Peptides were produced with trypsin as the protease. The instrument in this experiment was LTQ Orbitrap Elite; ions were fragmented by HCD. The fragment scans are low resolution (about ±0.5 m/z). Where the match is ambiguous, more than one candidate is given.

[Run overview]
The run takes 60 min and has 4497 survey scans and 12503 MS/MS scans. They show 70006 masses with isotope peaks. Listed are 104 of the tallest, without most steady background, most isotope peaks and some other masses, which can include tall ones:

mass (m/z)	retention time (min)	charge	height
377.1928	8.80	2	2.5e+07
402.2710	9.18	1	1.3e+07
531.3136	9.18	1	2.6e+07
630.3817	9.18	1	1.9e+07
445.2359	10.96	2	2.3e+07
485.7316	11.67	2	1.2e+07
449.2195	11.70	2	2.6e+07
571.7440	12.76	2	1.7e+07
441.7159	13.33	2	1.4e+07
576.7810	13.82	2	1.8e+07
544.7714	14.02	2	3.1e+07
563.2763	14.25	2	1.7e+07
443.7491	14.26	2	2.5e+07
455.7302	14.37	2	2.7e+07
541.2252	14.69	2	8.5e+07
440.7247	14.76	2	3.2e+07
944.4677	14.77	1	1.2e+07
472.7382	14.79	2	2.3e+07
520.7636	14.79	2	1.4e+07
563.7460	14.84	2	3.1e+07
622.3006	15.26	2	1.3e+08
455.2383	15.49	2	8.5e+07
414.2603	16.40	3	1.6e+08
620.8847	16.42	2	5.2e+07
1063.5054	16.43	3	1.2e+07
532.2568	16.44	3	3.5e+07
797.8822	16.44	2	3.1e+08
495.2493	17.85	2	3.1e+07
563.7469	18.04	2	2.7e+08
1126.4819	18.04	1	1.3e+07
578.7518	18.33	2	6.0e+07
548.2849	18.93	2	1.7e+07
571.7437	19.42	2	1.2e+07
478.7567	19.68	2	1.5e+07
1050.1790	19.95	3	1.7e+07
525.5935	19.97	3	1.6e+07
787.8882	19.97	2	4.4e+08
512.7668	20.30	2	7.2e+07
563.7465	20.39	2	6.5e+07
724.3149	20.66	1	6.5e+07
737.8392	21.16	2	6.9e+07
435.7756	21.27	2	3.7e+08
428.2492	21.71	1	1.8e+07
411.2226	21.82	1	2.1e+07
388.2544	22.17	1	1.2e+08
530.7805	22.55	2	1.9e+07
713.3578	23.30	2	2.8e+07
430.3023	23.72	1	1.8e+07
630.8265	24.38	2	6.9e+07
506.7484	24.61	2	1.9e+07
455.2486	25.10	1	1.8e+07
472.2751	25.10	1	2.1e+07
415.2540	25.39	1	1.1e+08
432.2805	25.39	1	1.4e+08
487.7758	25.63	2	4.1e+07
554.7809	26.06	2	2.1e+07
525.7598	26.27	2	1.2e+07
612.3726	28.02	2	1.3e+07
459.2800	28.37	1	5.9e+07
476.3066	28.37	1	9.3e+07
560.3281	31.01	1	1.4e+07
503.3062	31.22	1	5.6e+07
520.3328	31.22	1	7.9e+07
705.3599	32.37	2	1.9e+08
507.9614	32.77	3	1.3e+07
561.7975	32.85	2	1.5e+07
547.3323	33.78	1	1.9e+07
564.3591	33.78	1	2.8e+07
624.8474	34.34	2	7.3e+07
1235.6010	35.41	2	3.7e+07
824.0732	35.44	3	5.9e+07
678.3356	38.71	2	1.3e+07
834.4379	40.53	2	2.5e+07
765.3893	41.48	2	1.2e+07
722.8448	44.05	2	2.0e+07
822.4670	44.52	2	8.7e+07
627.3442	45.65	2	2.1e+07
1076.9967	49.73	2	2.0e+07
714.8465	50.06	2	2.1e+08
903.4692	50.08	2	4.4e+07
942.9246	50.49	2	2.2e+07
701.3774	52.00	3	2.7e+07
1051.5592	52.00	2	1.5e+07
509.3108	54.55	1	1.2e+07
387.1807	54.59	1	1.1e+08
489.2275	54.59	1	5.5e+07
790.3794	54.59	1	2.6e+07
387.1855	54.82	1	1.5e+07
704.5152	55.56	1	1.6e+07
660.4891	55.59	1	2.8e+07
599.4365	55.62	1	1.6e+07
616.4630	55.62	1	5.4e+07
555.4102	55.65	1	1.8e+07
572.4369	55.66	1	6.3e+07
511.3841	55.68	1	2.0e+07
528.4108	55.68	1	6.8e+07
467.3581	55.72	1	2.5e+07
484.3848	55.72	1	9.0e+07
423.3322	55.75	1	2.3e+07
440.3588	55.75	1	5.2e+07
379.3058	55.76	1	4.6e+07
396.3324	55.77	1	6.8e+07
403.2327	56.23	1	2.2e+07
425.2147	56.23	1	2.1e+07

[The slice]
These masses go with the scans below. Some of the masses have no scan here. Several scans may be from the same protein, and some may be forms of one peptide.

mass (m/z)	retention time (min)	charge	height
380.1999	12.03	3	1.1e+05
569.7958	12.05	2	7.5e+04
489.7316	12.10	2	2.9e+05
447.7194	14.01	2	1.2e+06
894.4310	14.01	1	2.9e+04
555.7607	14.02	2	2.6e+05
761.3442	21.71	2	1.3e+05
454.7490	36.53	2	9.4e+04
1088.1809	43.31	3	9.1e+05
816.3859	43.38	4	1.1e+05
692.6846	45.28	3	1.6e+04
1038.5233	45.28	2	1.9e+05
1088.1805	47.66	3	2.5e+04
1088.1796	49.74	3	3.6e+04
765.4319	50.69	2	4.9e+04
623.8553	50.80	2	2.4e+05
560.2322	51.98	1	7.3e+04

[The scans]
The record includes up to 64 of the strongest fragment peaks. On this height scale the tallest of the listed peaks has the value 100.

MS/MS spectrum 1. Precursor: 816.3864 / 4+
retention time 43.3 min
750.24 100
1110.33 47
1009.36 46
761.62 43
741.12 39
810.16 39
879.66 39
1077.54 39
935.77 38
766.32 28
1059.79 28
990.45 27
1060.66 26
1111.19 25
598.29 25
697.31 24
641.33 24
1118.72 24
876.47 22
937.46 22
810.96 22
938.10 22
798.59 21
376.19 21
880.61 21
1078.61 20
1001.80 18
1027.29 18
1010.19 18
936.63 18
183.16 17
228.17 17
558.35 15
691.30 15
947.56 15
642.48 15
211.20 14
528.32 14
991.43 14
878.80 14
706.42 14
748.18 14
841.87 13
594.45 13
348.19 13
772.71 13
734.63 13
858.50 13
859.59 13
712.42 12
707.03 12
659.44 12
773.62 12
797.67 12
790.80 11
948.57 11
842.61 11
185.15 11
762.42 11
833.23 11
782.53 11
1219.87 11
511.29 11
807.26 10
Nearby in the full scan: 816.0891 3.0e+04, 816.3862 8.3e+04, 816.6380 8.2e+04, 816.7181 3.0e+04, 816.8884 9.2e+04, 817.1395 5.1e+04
Peak identities:
348.19,y3 +NSK
511.29,y4 +Y
598.29,y5 +S
876.47,y7 +DY
990.45,y8 +N
1077.54,y9 +S
1219.87,y21(2+)
185.15,b2 +LA
641.33,b8
712.42,b9 +A
734.63,b15(2+)
798.59,b17(2+) +GA
833.23,b18-H2O(2+)
991.43,y8 isotope
1078.61,y9 isotope
Assignment: LAPGGSTGAIPFRIEGASPYDQSNDYSYNSK, very high, 99%
Protein: cellulase (Ccel_1648, B8I2K6)

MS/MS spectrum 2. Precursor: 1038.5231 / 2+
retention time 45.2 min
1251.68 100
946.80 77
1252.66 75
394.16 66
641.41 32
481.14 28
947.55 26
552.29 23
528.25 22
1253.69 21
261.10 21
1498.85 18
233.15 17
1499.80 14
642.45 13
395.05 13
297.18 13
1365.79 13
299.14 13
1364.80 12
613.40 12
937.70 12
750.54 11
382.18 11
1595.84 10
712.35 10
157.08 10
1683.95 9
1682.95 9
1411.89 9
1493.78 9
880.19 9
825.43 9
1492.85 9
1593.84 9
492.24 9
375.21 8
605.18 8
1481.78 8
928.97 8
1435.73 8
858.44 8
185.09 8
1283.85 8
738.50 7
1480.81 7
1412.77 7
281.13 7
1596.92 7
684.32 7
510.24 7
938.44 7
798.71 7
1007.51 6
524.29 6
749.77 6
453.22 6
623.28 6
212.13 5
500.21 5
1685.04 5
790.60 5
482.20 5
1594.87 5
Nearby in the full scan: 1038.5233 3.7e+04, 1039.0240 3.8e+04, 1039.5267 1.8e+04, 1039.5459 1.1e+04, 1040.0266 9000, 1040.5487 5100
Compared with scan 1, this peptide measures about 1186.48 Da lighter. The peaks in common include scan 1's b2, b8, b9 and b17(2+).
Peak identities:
297.18,y2 +YD
394.16,y3 +P
481.14,y4 +S
552.29,y5 +A
738.50,y7 +EG
1007.51,y9 +RI
1251.68,y11 +PF
1364.80,y12 +I
1435.73,y13 +A
1492.85,y14 +G
1593.84,y15 +T
946.80,y19(2+)
185.09,b2 +LA
641.41,b8
712.35,b9 +A
825.43,b10 +I
1595.84,b17
798.71,b17(2+)
1682.95,b18 +S
937.70,y19-H2O(2+)
623.28,b8-H2O
157.08,a2
613.40,a8
684.32,a9
395.05,y3 isotope
482.20,y4 isotope
642.45,b8 isotope
1252.66,y11 isotope
1365.79,y12 isotope
1493.78,y14 isotope
1594.87,y15 isotope
1596.92,b17 isotope
1683.95,b18 isotope
Assignment: LAPGGSTGAIPFRIEGASPYD, very high, 99%
Protein: cellulase (Ccel_1648, B8I2K6)

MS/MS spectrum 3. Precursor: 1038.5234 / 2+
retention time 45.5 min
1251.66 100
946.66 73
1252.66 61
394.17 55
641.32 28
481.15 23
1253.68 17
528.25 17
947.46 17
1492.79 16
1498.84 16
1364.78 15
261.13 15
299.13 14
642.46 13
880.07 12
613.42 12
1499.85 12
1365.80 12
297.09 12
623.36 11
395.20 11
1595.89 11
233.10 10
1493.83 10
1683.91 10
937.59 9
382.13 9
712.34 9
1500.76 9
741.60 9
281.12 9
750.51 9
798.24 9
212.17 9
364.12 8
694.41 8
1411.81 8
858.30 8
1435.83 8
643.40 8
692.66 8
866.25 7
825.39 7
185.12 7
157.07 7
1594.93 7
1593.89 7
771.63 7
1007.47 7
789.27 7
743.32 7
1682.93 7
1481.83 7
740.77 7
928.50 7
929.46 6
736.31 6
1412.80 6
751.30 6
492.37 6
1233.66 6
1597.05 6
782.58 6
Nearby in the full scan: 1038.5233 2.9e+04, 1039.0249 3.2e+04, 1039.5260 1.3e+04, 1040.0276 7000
The same precursor as scan 2 and at about the same time. Shared peaks include that scan's y4, y9, y11, y12, y13, y14, y15 and y19(2+).
Peak identities:
297.09,y2 +YD
394.17,y3 +P
481.15,y4 +S
1007.47,y9
1251.66,y11 +PF
1364.78,y12 +I
1435.83,y13 +A
1492.79,y14 +G
1593.89,y15 +T
946.66,y19(2+)
185.12,b2 +LA
641.32,b8
712.34,b9 +A
825.39,b10 +I
1595.89,b17
1682.93,b18 +S
1233.66,y11-H2O
937.59,y19-H2O(2+)
623.36,b8-H2O
694.41,b9-H2O
157.07,a2
613.42,a8 or b13(2+)
395.20,y3 isotope
642.46,b8 isotope
1252.66,y11 isotope
1365.80,y12 isotope
1493.83,y14 isotope
1594.93,y15 isotope
1597.05,b17 isotope
Assignment: LAPGGSTGAIPFRIEGASPYD, very high, 99%
Protein: cellulase (Ccel_1648, B8I2K6)

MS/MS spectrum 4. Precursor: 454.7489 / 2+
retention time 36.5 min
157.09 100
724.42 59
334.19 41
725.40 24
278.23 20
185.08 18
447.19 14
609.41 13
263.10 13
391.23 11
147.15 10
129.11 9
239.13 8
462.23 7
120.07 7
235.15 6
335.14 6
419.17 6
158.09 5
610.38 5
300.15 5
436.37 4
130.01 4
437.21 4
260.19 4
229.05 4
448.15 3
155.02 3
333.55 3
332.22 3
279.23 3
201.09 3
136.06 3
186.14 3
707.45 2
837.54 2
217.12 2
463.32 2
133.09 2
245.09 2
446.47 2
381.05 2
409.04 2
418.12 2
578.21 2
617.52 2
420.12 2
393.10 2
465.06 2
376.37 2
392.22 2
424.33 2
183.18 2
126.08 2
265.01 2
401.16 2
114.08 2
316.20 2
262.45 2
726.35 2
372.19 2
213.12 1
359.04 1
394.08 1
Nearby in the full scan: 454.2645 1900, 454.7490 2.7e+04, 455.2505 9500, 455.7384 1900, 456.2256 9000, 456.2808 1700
Peak identities:
147.15,y1 +K
278.23,y2 +M
391.23,y3 +L
462.23,y4 +A
609.41,y5 +F
724.42,y6 +D
837.54,y7 +I
185.08,b2 +AI
300.15,b3 +D
447.19,b4 +F
129.11,y1-H2O
260.19,y2-H2O
157.09,a2
120.07,Imm-F
392.22,y3 isotope
448.15,b4 isotope
463.32,y4 isotope
610.38,y5 isotope
725.40,y6 isotope
Assignment: AIDFALMK, low, 55%; or ALDFAIMK, very low, 25%; or AIDFAIMK, very low, 15%
Protein: cellulase (Ccel_1648, B8I2K6)

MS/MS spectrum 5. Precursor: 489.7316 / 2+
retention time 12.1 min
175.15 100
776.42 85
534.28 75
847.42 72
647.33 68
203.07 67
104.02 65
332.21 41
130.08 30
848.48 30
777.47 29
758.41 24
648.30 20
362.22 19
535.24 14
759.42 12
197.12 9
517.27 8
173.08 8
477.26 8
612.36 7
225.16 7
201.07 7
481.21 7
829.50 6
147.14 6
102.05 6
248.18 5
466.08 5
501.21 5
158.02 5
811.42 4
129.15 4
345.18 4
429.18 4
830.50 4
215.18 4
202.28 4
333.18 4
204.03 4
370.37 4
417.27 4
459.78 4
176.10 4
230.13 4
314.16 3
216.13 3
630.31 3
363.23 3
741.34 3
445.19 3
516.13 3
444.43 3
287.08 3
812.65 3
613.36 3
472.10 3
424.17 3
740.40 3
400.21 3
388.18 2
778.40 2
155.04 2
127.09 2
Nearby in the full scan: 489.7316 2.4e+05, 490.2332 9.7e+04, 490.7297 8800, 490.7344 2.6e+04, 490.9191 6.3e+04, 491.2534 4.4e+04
Peak identities:
147.14,y1 +K
248.18,y2 +T
362.22,y3 +N
477.26,y4 +D
534.28,y5 +G
647.33,y6 +L
776.42,y7 +E
847.42,y8 +A
203.07,b2 +MA
332.21,b3 +E
445.19,b4 +L
129.15,y1-H2O
130.08,y1-NH3
345.18,y3-NH3
517.27,y5-NH3
630.31,y6-NH3
758.41,y7-H2O
829.50,y8-H2O
314.16,b3-H2O
175.15,a2
417.27,a4
363.23,y3 isotope
535.24,y5 isotope
648.30,y6 isotope
777.47,y7 isotope
848.48,y8 isotope
Assignment: MAELGDNTK, very high, 99%
Protein: cellulase (Ccel_1648, B8I2K6)

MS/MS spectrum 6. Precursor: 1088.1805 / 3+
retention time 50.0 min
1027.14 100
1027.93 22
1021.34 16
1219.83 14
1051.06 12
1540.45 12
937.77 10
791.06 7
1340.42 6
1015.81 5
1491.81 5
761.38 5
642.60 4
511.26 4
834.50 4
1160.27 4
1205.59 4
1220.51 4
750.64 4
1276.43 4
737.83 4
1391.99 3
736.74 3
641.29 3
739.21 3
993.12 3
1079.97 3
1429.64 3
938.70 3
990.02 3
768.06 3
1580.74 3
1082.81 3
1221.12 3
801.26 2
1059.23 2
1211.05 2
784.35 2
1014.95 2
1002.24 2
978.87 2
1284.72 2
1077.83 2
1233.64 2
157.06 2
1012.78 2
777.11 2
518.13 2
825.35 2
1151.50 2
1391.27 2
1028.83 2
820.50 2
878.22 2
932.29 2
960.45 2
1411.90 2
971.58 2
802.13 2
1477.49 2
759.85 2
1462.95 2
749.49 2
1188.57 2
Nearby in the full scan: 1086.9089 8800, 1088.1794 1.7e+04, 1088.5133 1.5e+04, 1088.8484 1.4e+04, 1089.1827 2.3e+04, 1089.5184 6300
Same neutral mass as scan 1, at another charge, but 7 min later. Recurring here: scan 1's b8, y4 and y21(2+).
Peak identities:
511.26,y4
761.38,y6 +YS
1205.59,y10
1580.74,y13 +PYD
791.06,y13(2+)
834.50,y14(2+) +S
1219.83,y21(2+)
1276.43,y22(2+) +I
1340.42,y24(2+) +GA
1027.14,y29(3+)
641.29,b8
825.35,b10 +AI
157.06,a2
Assignment: LAPGGSTGAIPFRIEGASPYDQSNDYSYNSK, high, 90%
Protein: cellulase (Ccel_1648, B8I2K6)

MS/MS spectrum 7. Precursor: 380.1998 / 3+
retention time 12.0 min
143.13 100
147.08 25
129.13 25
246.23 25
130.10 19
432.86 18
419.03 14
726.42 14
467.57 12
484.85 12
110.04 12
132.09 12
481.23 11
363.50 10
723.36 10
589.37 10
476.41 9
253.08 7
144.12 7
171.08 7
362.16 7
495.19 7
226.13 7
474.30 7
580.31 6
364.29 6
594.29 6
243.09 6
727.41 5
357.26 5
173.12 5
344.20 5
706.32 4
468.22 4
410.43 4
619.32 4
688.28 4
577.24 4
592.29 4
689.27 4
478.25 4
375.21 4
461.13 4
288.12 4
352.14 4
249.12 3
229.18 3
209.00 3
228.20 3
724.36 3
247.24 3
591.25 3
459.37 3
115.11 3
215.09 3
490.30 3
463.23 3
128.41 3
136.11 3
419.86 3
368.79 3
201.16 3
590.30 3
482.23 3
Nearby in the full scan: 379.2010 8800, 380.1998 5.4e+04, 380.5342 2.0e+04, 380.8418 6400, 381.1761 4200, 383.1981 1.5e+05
Peak identities:
147.08,y1 +K
246.23,y2 +V
375.21,y3 +E
474.30,y4 +V
589.37,y5 +D
726.42,y6 +H
484.85,y8(2+) +NQ
171.08,b2 +GI
129.13,y1-H2O
228.20,y2-H2O
357.26,y3-H2O
143.13,a2
110.04,Imm-H
590.30,y5 isotope
727.41,y6 isotope
Assignment: GINQHDVEVK, very high, 99%
Protein: Transcriptional regulator, CarD family (Ccel_0340, B8I5Q9)

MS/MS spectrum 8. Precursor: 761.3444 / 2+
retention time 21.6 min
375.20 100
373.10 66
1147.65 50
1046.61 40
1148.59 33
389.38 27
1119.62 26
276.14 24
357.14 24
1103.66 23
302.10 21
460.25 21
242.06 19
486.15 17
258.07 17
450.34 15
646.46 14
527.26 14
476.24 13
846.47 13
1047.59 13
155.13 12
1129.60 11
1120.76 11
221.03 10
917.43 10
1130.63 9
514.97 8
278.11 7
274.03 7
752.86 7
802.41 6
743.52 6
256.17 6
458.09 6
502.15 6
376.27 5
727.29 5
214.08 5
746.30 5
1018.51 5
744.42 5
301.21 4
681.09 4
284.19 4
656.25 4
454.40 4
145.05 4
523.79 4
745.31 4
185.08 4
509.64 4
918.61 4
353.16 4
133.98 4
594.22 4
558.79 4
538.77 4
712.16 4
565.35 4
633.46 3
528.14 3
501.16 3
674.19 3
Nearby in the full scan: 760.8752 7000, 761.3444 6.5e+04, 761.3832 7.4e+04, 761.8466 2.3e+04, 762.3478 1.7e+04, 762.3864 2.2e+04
Peak identities:
133.98,y1 +D
221.03,y2 +S
278.11,y3 +G
375.20,y4 +P
476.24,y5 +T
527.26,b5
373.10,b7(2+) +FA
846.47,b8 +T
917.43,b9 +A
1046.61,b10 +E
1147.65,b11 +T
357.14,y4-H2O
1129.60,b11-H2O
646.46,a6
1018.51,a10
1119.62,a11
376.27,y4 isotope
528.14,b5 isotope
918.61,b9 isotope
1047.59,b10 isotope
1130.63,b11-H2O isotope
1148.59,b11 isotope
Assignment: SRPADFATAETPGSD, very high, 99%
Protein: cellulase (Ccel_1648, B8I2K6)

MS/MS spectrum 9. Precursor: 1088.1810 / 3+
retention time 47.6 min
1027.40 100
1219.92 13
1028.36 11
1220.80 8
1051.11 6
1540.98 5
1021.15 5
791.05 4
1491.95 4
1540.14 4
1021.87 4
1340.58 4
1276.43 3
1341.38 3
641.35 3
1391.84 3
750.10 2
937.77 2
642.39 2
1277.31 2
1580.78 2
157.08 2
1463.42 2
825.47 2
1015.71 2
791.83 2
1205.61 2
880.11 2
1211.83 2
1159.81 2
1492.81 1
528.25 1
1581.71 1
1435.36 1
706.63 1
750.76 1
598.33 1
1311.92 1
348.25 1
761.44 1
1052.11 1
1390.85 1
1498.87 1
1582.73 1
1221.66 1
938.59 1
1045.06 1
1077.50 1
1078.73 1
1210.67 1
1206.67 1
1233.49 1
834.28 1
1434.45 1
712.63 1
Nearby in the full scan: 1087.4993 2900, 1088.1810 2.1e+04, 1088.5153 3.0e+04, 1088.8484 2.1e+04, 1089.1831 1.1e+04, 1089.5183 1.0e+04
Same precursor as scan 6, but 2 min earlier. Recurring here: scan 6's b8, y13, y13(2+), y21(2+), y22(2+) and y24(2+).
Peak identities:
1580.78,y13
791.05,y13(2+)
1219.92,y21(2+)
1276.43,y22(2+) +I
1340.58,y24(2+) +GA
1540.14,y29(2+)
641.35,b8
1581.71,y13 isotope
Assignment: LAPGGSTGAIPFRIEGASPYDQSNDYSYNSK, high, 90%
Protein: cellulase (Ccel_1648, B8I2K6)

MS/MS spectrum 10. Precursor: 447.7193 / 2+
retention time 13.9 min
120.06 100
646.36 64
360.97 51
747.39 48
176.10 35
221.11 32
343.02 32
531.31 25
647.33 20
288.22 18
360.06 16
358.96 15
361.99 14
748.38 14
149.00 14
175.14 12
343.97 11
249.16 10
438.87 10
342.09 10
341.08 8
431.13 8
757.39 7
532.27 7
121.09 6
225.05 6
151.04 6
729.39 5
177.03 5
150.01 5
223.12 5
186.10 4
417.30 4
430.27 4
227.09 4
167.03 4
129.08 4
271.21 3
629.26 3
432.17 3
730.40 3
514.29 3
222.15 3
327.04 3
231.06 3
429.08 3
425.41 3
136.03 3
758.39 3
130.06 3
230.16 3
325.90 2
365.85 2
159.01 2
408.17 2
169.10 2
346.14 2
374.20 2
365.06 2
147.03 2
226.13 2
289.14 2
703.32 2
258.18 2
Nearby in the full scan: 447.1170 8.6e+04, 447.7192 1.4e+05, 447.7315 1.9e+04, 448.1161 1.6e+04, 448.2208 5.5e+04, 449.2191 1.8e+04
Peak identities:
175.14,y1 +R
288.22,y2 +I
417.30,y3 +E
531.31,y4 +N
646.36,y5 +D
747.39,y6 +T
249.16,b2 +FT
271.21,y2-NH3
514.29,y4-NH3
629.26,y5-NH3
729.39,y6-H2O
231.06,b2-H2O
346.14,b3-H2O
703.32,b6-NH3
221.11,a2
438.87,precursor-H2O(2+)
532.27,y4 isotope
647.33,y5 isotope
748.38,y6 isotope
Assignment: FTDNEIR, very high, 99%
Protein: ExsB family protein (Ccel_0923, B8I8Q7)

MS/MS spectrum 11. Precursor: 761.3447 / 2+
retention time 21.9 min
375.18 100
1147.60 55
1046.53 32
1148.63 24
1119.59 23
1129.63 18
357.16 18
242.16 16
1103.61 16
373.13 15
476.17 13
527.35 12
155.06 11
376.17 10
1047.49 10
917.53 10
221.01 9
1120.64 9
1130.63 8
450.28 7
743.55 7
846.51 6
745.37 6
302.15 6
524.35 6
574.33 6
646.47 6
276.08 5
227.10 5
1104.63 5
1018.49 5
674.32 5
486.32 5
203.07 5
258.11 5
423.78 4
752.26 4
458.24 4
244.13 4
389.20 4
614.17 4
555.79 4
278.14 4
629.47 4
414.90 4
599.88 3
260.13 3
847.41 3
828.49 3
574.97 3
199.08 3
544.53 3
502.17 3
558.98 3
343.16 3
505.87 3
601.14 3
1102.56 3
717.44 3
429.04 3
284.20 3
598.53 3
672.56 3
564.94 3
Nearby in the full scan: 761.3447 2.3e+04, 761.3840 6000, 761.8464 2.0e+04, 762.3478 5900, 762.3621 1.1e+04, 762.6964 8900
Same precursor as scan 8 and at about the same time. Shared peaks include that scan's b8, b9, b10, b11, y2, y3, y4 and y5.
Peak identities:
221.01,y2 +SD
278.14,y3 +G
375.18,y4 +P
476.17,y5 +T
244.13,b2 +SR
527.35,b5 +PAD
674.32,b6 +F
745.37,b7 +A
373.13,b7(2+)
846.51,b8 +T
917.53,b9 +A
1046.53,b10 +E
1147.60,b11 +T
203.07,y2-H2O
260.13,y3-H2O
357.16,y4-H2O
458.24,y5-H2O
227.10,b2-NH3
828.49,b8-H2O
1129.63,b11-H2O
646.47,a6
717.44,a7
1018.49,a10
1119.59,a11
376.17,y4 isotope
847.41,b8 isotope
1047.49,b10 isotope
1148.63,b11 isotope
Assignment: SRPADFATAETPGSD, very high, 99%
Protein: cellulase (Ccel_1648, B8I2K6)

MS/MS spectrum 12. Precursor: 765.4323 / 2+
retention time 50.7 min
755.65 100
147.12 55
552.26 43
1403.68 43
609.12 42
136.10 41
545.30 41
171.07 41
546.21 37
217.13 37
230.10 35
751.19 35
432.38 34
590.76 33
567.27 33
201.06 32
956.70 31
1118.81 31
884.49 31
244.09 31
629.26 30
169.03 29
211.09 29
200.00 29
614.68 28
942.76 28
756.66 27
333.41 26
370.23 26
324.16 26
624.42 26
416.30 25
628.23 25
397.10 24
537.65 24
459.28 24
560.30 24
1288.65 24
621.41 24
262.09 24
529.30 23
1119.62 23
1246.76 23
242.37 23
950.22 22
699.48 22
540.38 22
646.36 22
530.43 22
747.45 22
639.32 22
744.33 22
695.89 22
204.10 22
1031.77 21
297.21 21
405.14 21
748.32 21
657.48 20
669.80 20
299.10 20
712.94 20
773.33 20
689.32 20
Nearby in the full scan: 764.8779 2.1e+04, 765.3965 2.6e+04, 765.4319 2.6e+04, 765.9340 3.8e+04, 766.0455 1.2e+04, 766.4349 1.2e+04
Peak identities:
147.12,y1 +K
204.10,y2 +G
432.38,y4 +VE
545.30,y5 +L
884.49,y8 +EPL
1118.81,y10 +SF
560.30,y10(2+)
1246.76,y11 +Q
171.07,b2 +LG
646.36,b6
629.26,b6-NH3
747.45,a7
1119.62,y10 isotope
Assignment: LGIQSFEPLLVEGK, very high, 99%
Protein: DNA-directed RNA polymerase subunit beta' (rpoC, Q727C6, Nitratidesulfovibrio vulgaris)

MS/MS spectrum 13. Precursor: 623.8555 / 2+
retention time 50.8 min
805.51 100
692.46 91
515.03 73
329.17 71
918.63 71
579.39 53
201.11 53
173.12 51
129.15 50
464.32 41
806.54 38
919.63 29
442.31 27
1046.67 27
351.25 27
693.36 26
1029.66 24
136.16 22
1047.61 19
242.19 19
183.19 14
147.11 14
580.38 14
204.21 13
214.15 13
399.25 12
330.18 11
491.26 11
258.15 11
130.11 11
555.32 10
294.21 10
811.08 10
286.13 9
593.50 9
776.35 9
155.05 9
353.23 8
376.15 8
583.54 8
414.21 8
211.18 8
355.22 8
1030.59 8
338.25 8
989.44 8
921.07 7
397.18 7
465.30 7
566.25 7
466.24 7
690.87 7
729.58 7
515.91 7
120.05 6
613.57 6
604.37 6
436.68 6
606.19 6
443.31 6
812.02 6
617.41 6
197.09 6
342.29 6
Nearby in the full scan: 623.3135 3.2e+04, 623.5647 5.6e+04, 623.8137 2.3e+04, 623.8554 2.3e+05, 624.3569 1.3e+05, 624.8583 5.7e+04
Peak identities:
147.11,y1 +K
294.21,y2 +F
351.25,y3 +G
464.32,y4 +L
579.39,y5 +D
692.46,y6 +L
805.51,y7 +L
918.63,y8 +L
1046.67,y9 +Q
201.11,b2 +AE
329.17,b3 +Q
442.31,b4 +L
555.32,b5 +L
129.15,y1-H2O
1029.66,y9-NH3
515.03,y9-H2O(2+)
183.19,b2-H2O
173.12,a2
414.21,a4
120.05,Imm-F
443.31,b4 isotope
465.30,y4 isotope
580.38,y5 isotope
693.36,y6 isotope
806.54,y7 isotope
919.63,y8 isotope
1030.59,y9-NH3 isotope
1047.61,y9 isotope
Assignment: AEQLLLDLGFK, very high, 99%
Protein: ExsB family protein (Ccel_0923, B8I8Q7)

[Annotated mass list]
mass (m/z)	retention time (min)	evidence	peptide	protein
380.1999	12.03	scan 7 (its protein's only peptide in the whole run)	GINQHDVEVK	Transcriptional regulator, CarD family (B8I5Q9) (rests on one peptide)
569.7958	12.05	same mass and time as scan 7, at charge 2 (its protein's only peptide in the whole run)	GINQHDVEVK	Transcriptional regulator, CarD family (B8I5Q9) (rests on one peptide)
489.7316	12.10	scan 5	MAELGDNTK	cellulase (B8I2K6)
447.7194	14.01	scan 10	FTDNEIR	ExsB family protein (B8I8Q7)
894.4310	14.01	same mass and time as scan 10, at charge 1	FTDNEIR	ExsB family protein (B8I8Q7)
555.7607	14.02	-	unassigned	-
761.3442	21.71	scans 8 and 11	SRPADFATAETPGSD	cellulase (B8I2K6)
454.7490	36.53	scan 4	AIDFALMK (I or L uncertain)	cellulase (B8I2K6)
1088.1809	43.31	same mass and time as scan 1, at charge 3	LAPGGSTGAIPFRIEGASPYDQSNDYSYNSK	cellulase (B8I2K6)
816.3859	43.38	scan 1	LAPGGSTGAIPFRIEGASPYDQSNDYSYNSK	cellulase (B8I2K6)
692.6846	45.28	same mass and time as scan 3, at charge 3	LAPGGSTGAIPFRIEGASPYD	cellulase (B8I2K6)
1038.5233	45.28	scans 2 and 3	LAPGGSTGAIPFRIEGASPYD	cellulase (B8I2K6)
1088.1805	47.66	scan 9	LAPGGSTGAIPFRIEGASPYDQSNDYSYNSK	cellulase (B8I2K6)
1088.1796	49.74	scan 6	LAPGGSTGAIPFRIEGASPYDQSNDYSYNSK	cellulase (B8I2K6)
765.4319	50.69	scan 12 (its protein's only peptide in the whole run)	LGIQSFEPLLVEGK	rpoC (rests on one peptide)
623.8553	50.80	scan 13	AEQLLLDLGFK	ExsB family protein (B8I8Q7)
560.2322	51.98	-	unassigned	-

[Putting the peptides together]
- Scans 1, 2, 3, 4, 5, 6, 8, 9 and 11: 5 peptides of cellulase (Ccel_1648, B8I2K6). These scans cover residues 221-235, 826-865 and 898-905 of its 949 residues.
- Scans 10 and 13: 2 peptides of ExsB family protein (Ccel_0923, B8I8Q7). These scans cover residues 197-207 and 230-236 of its 269 residues.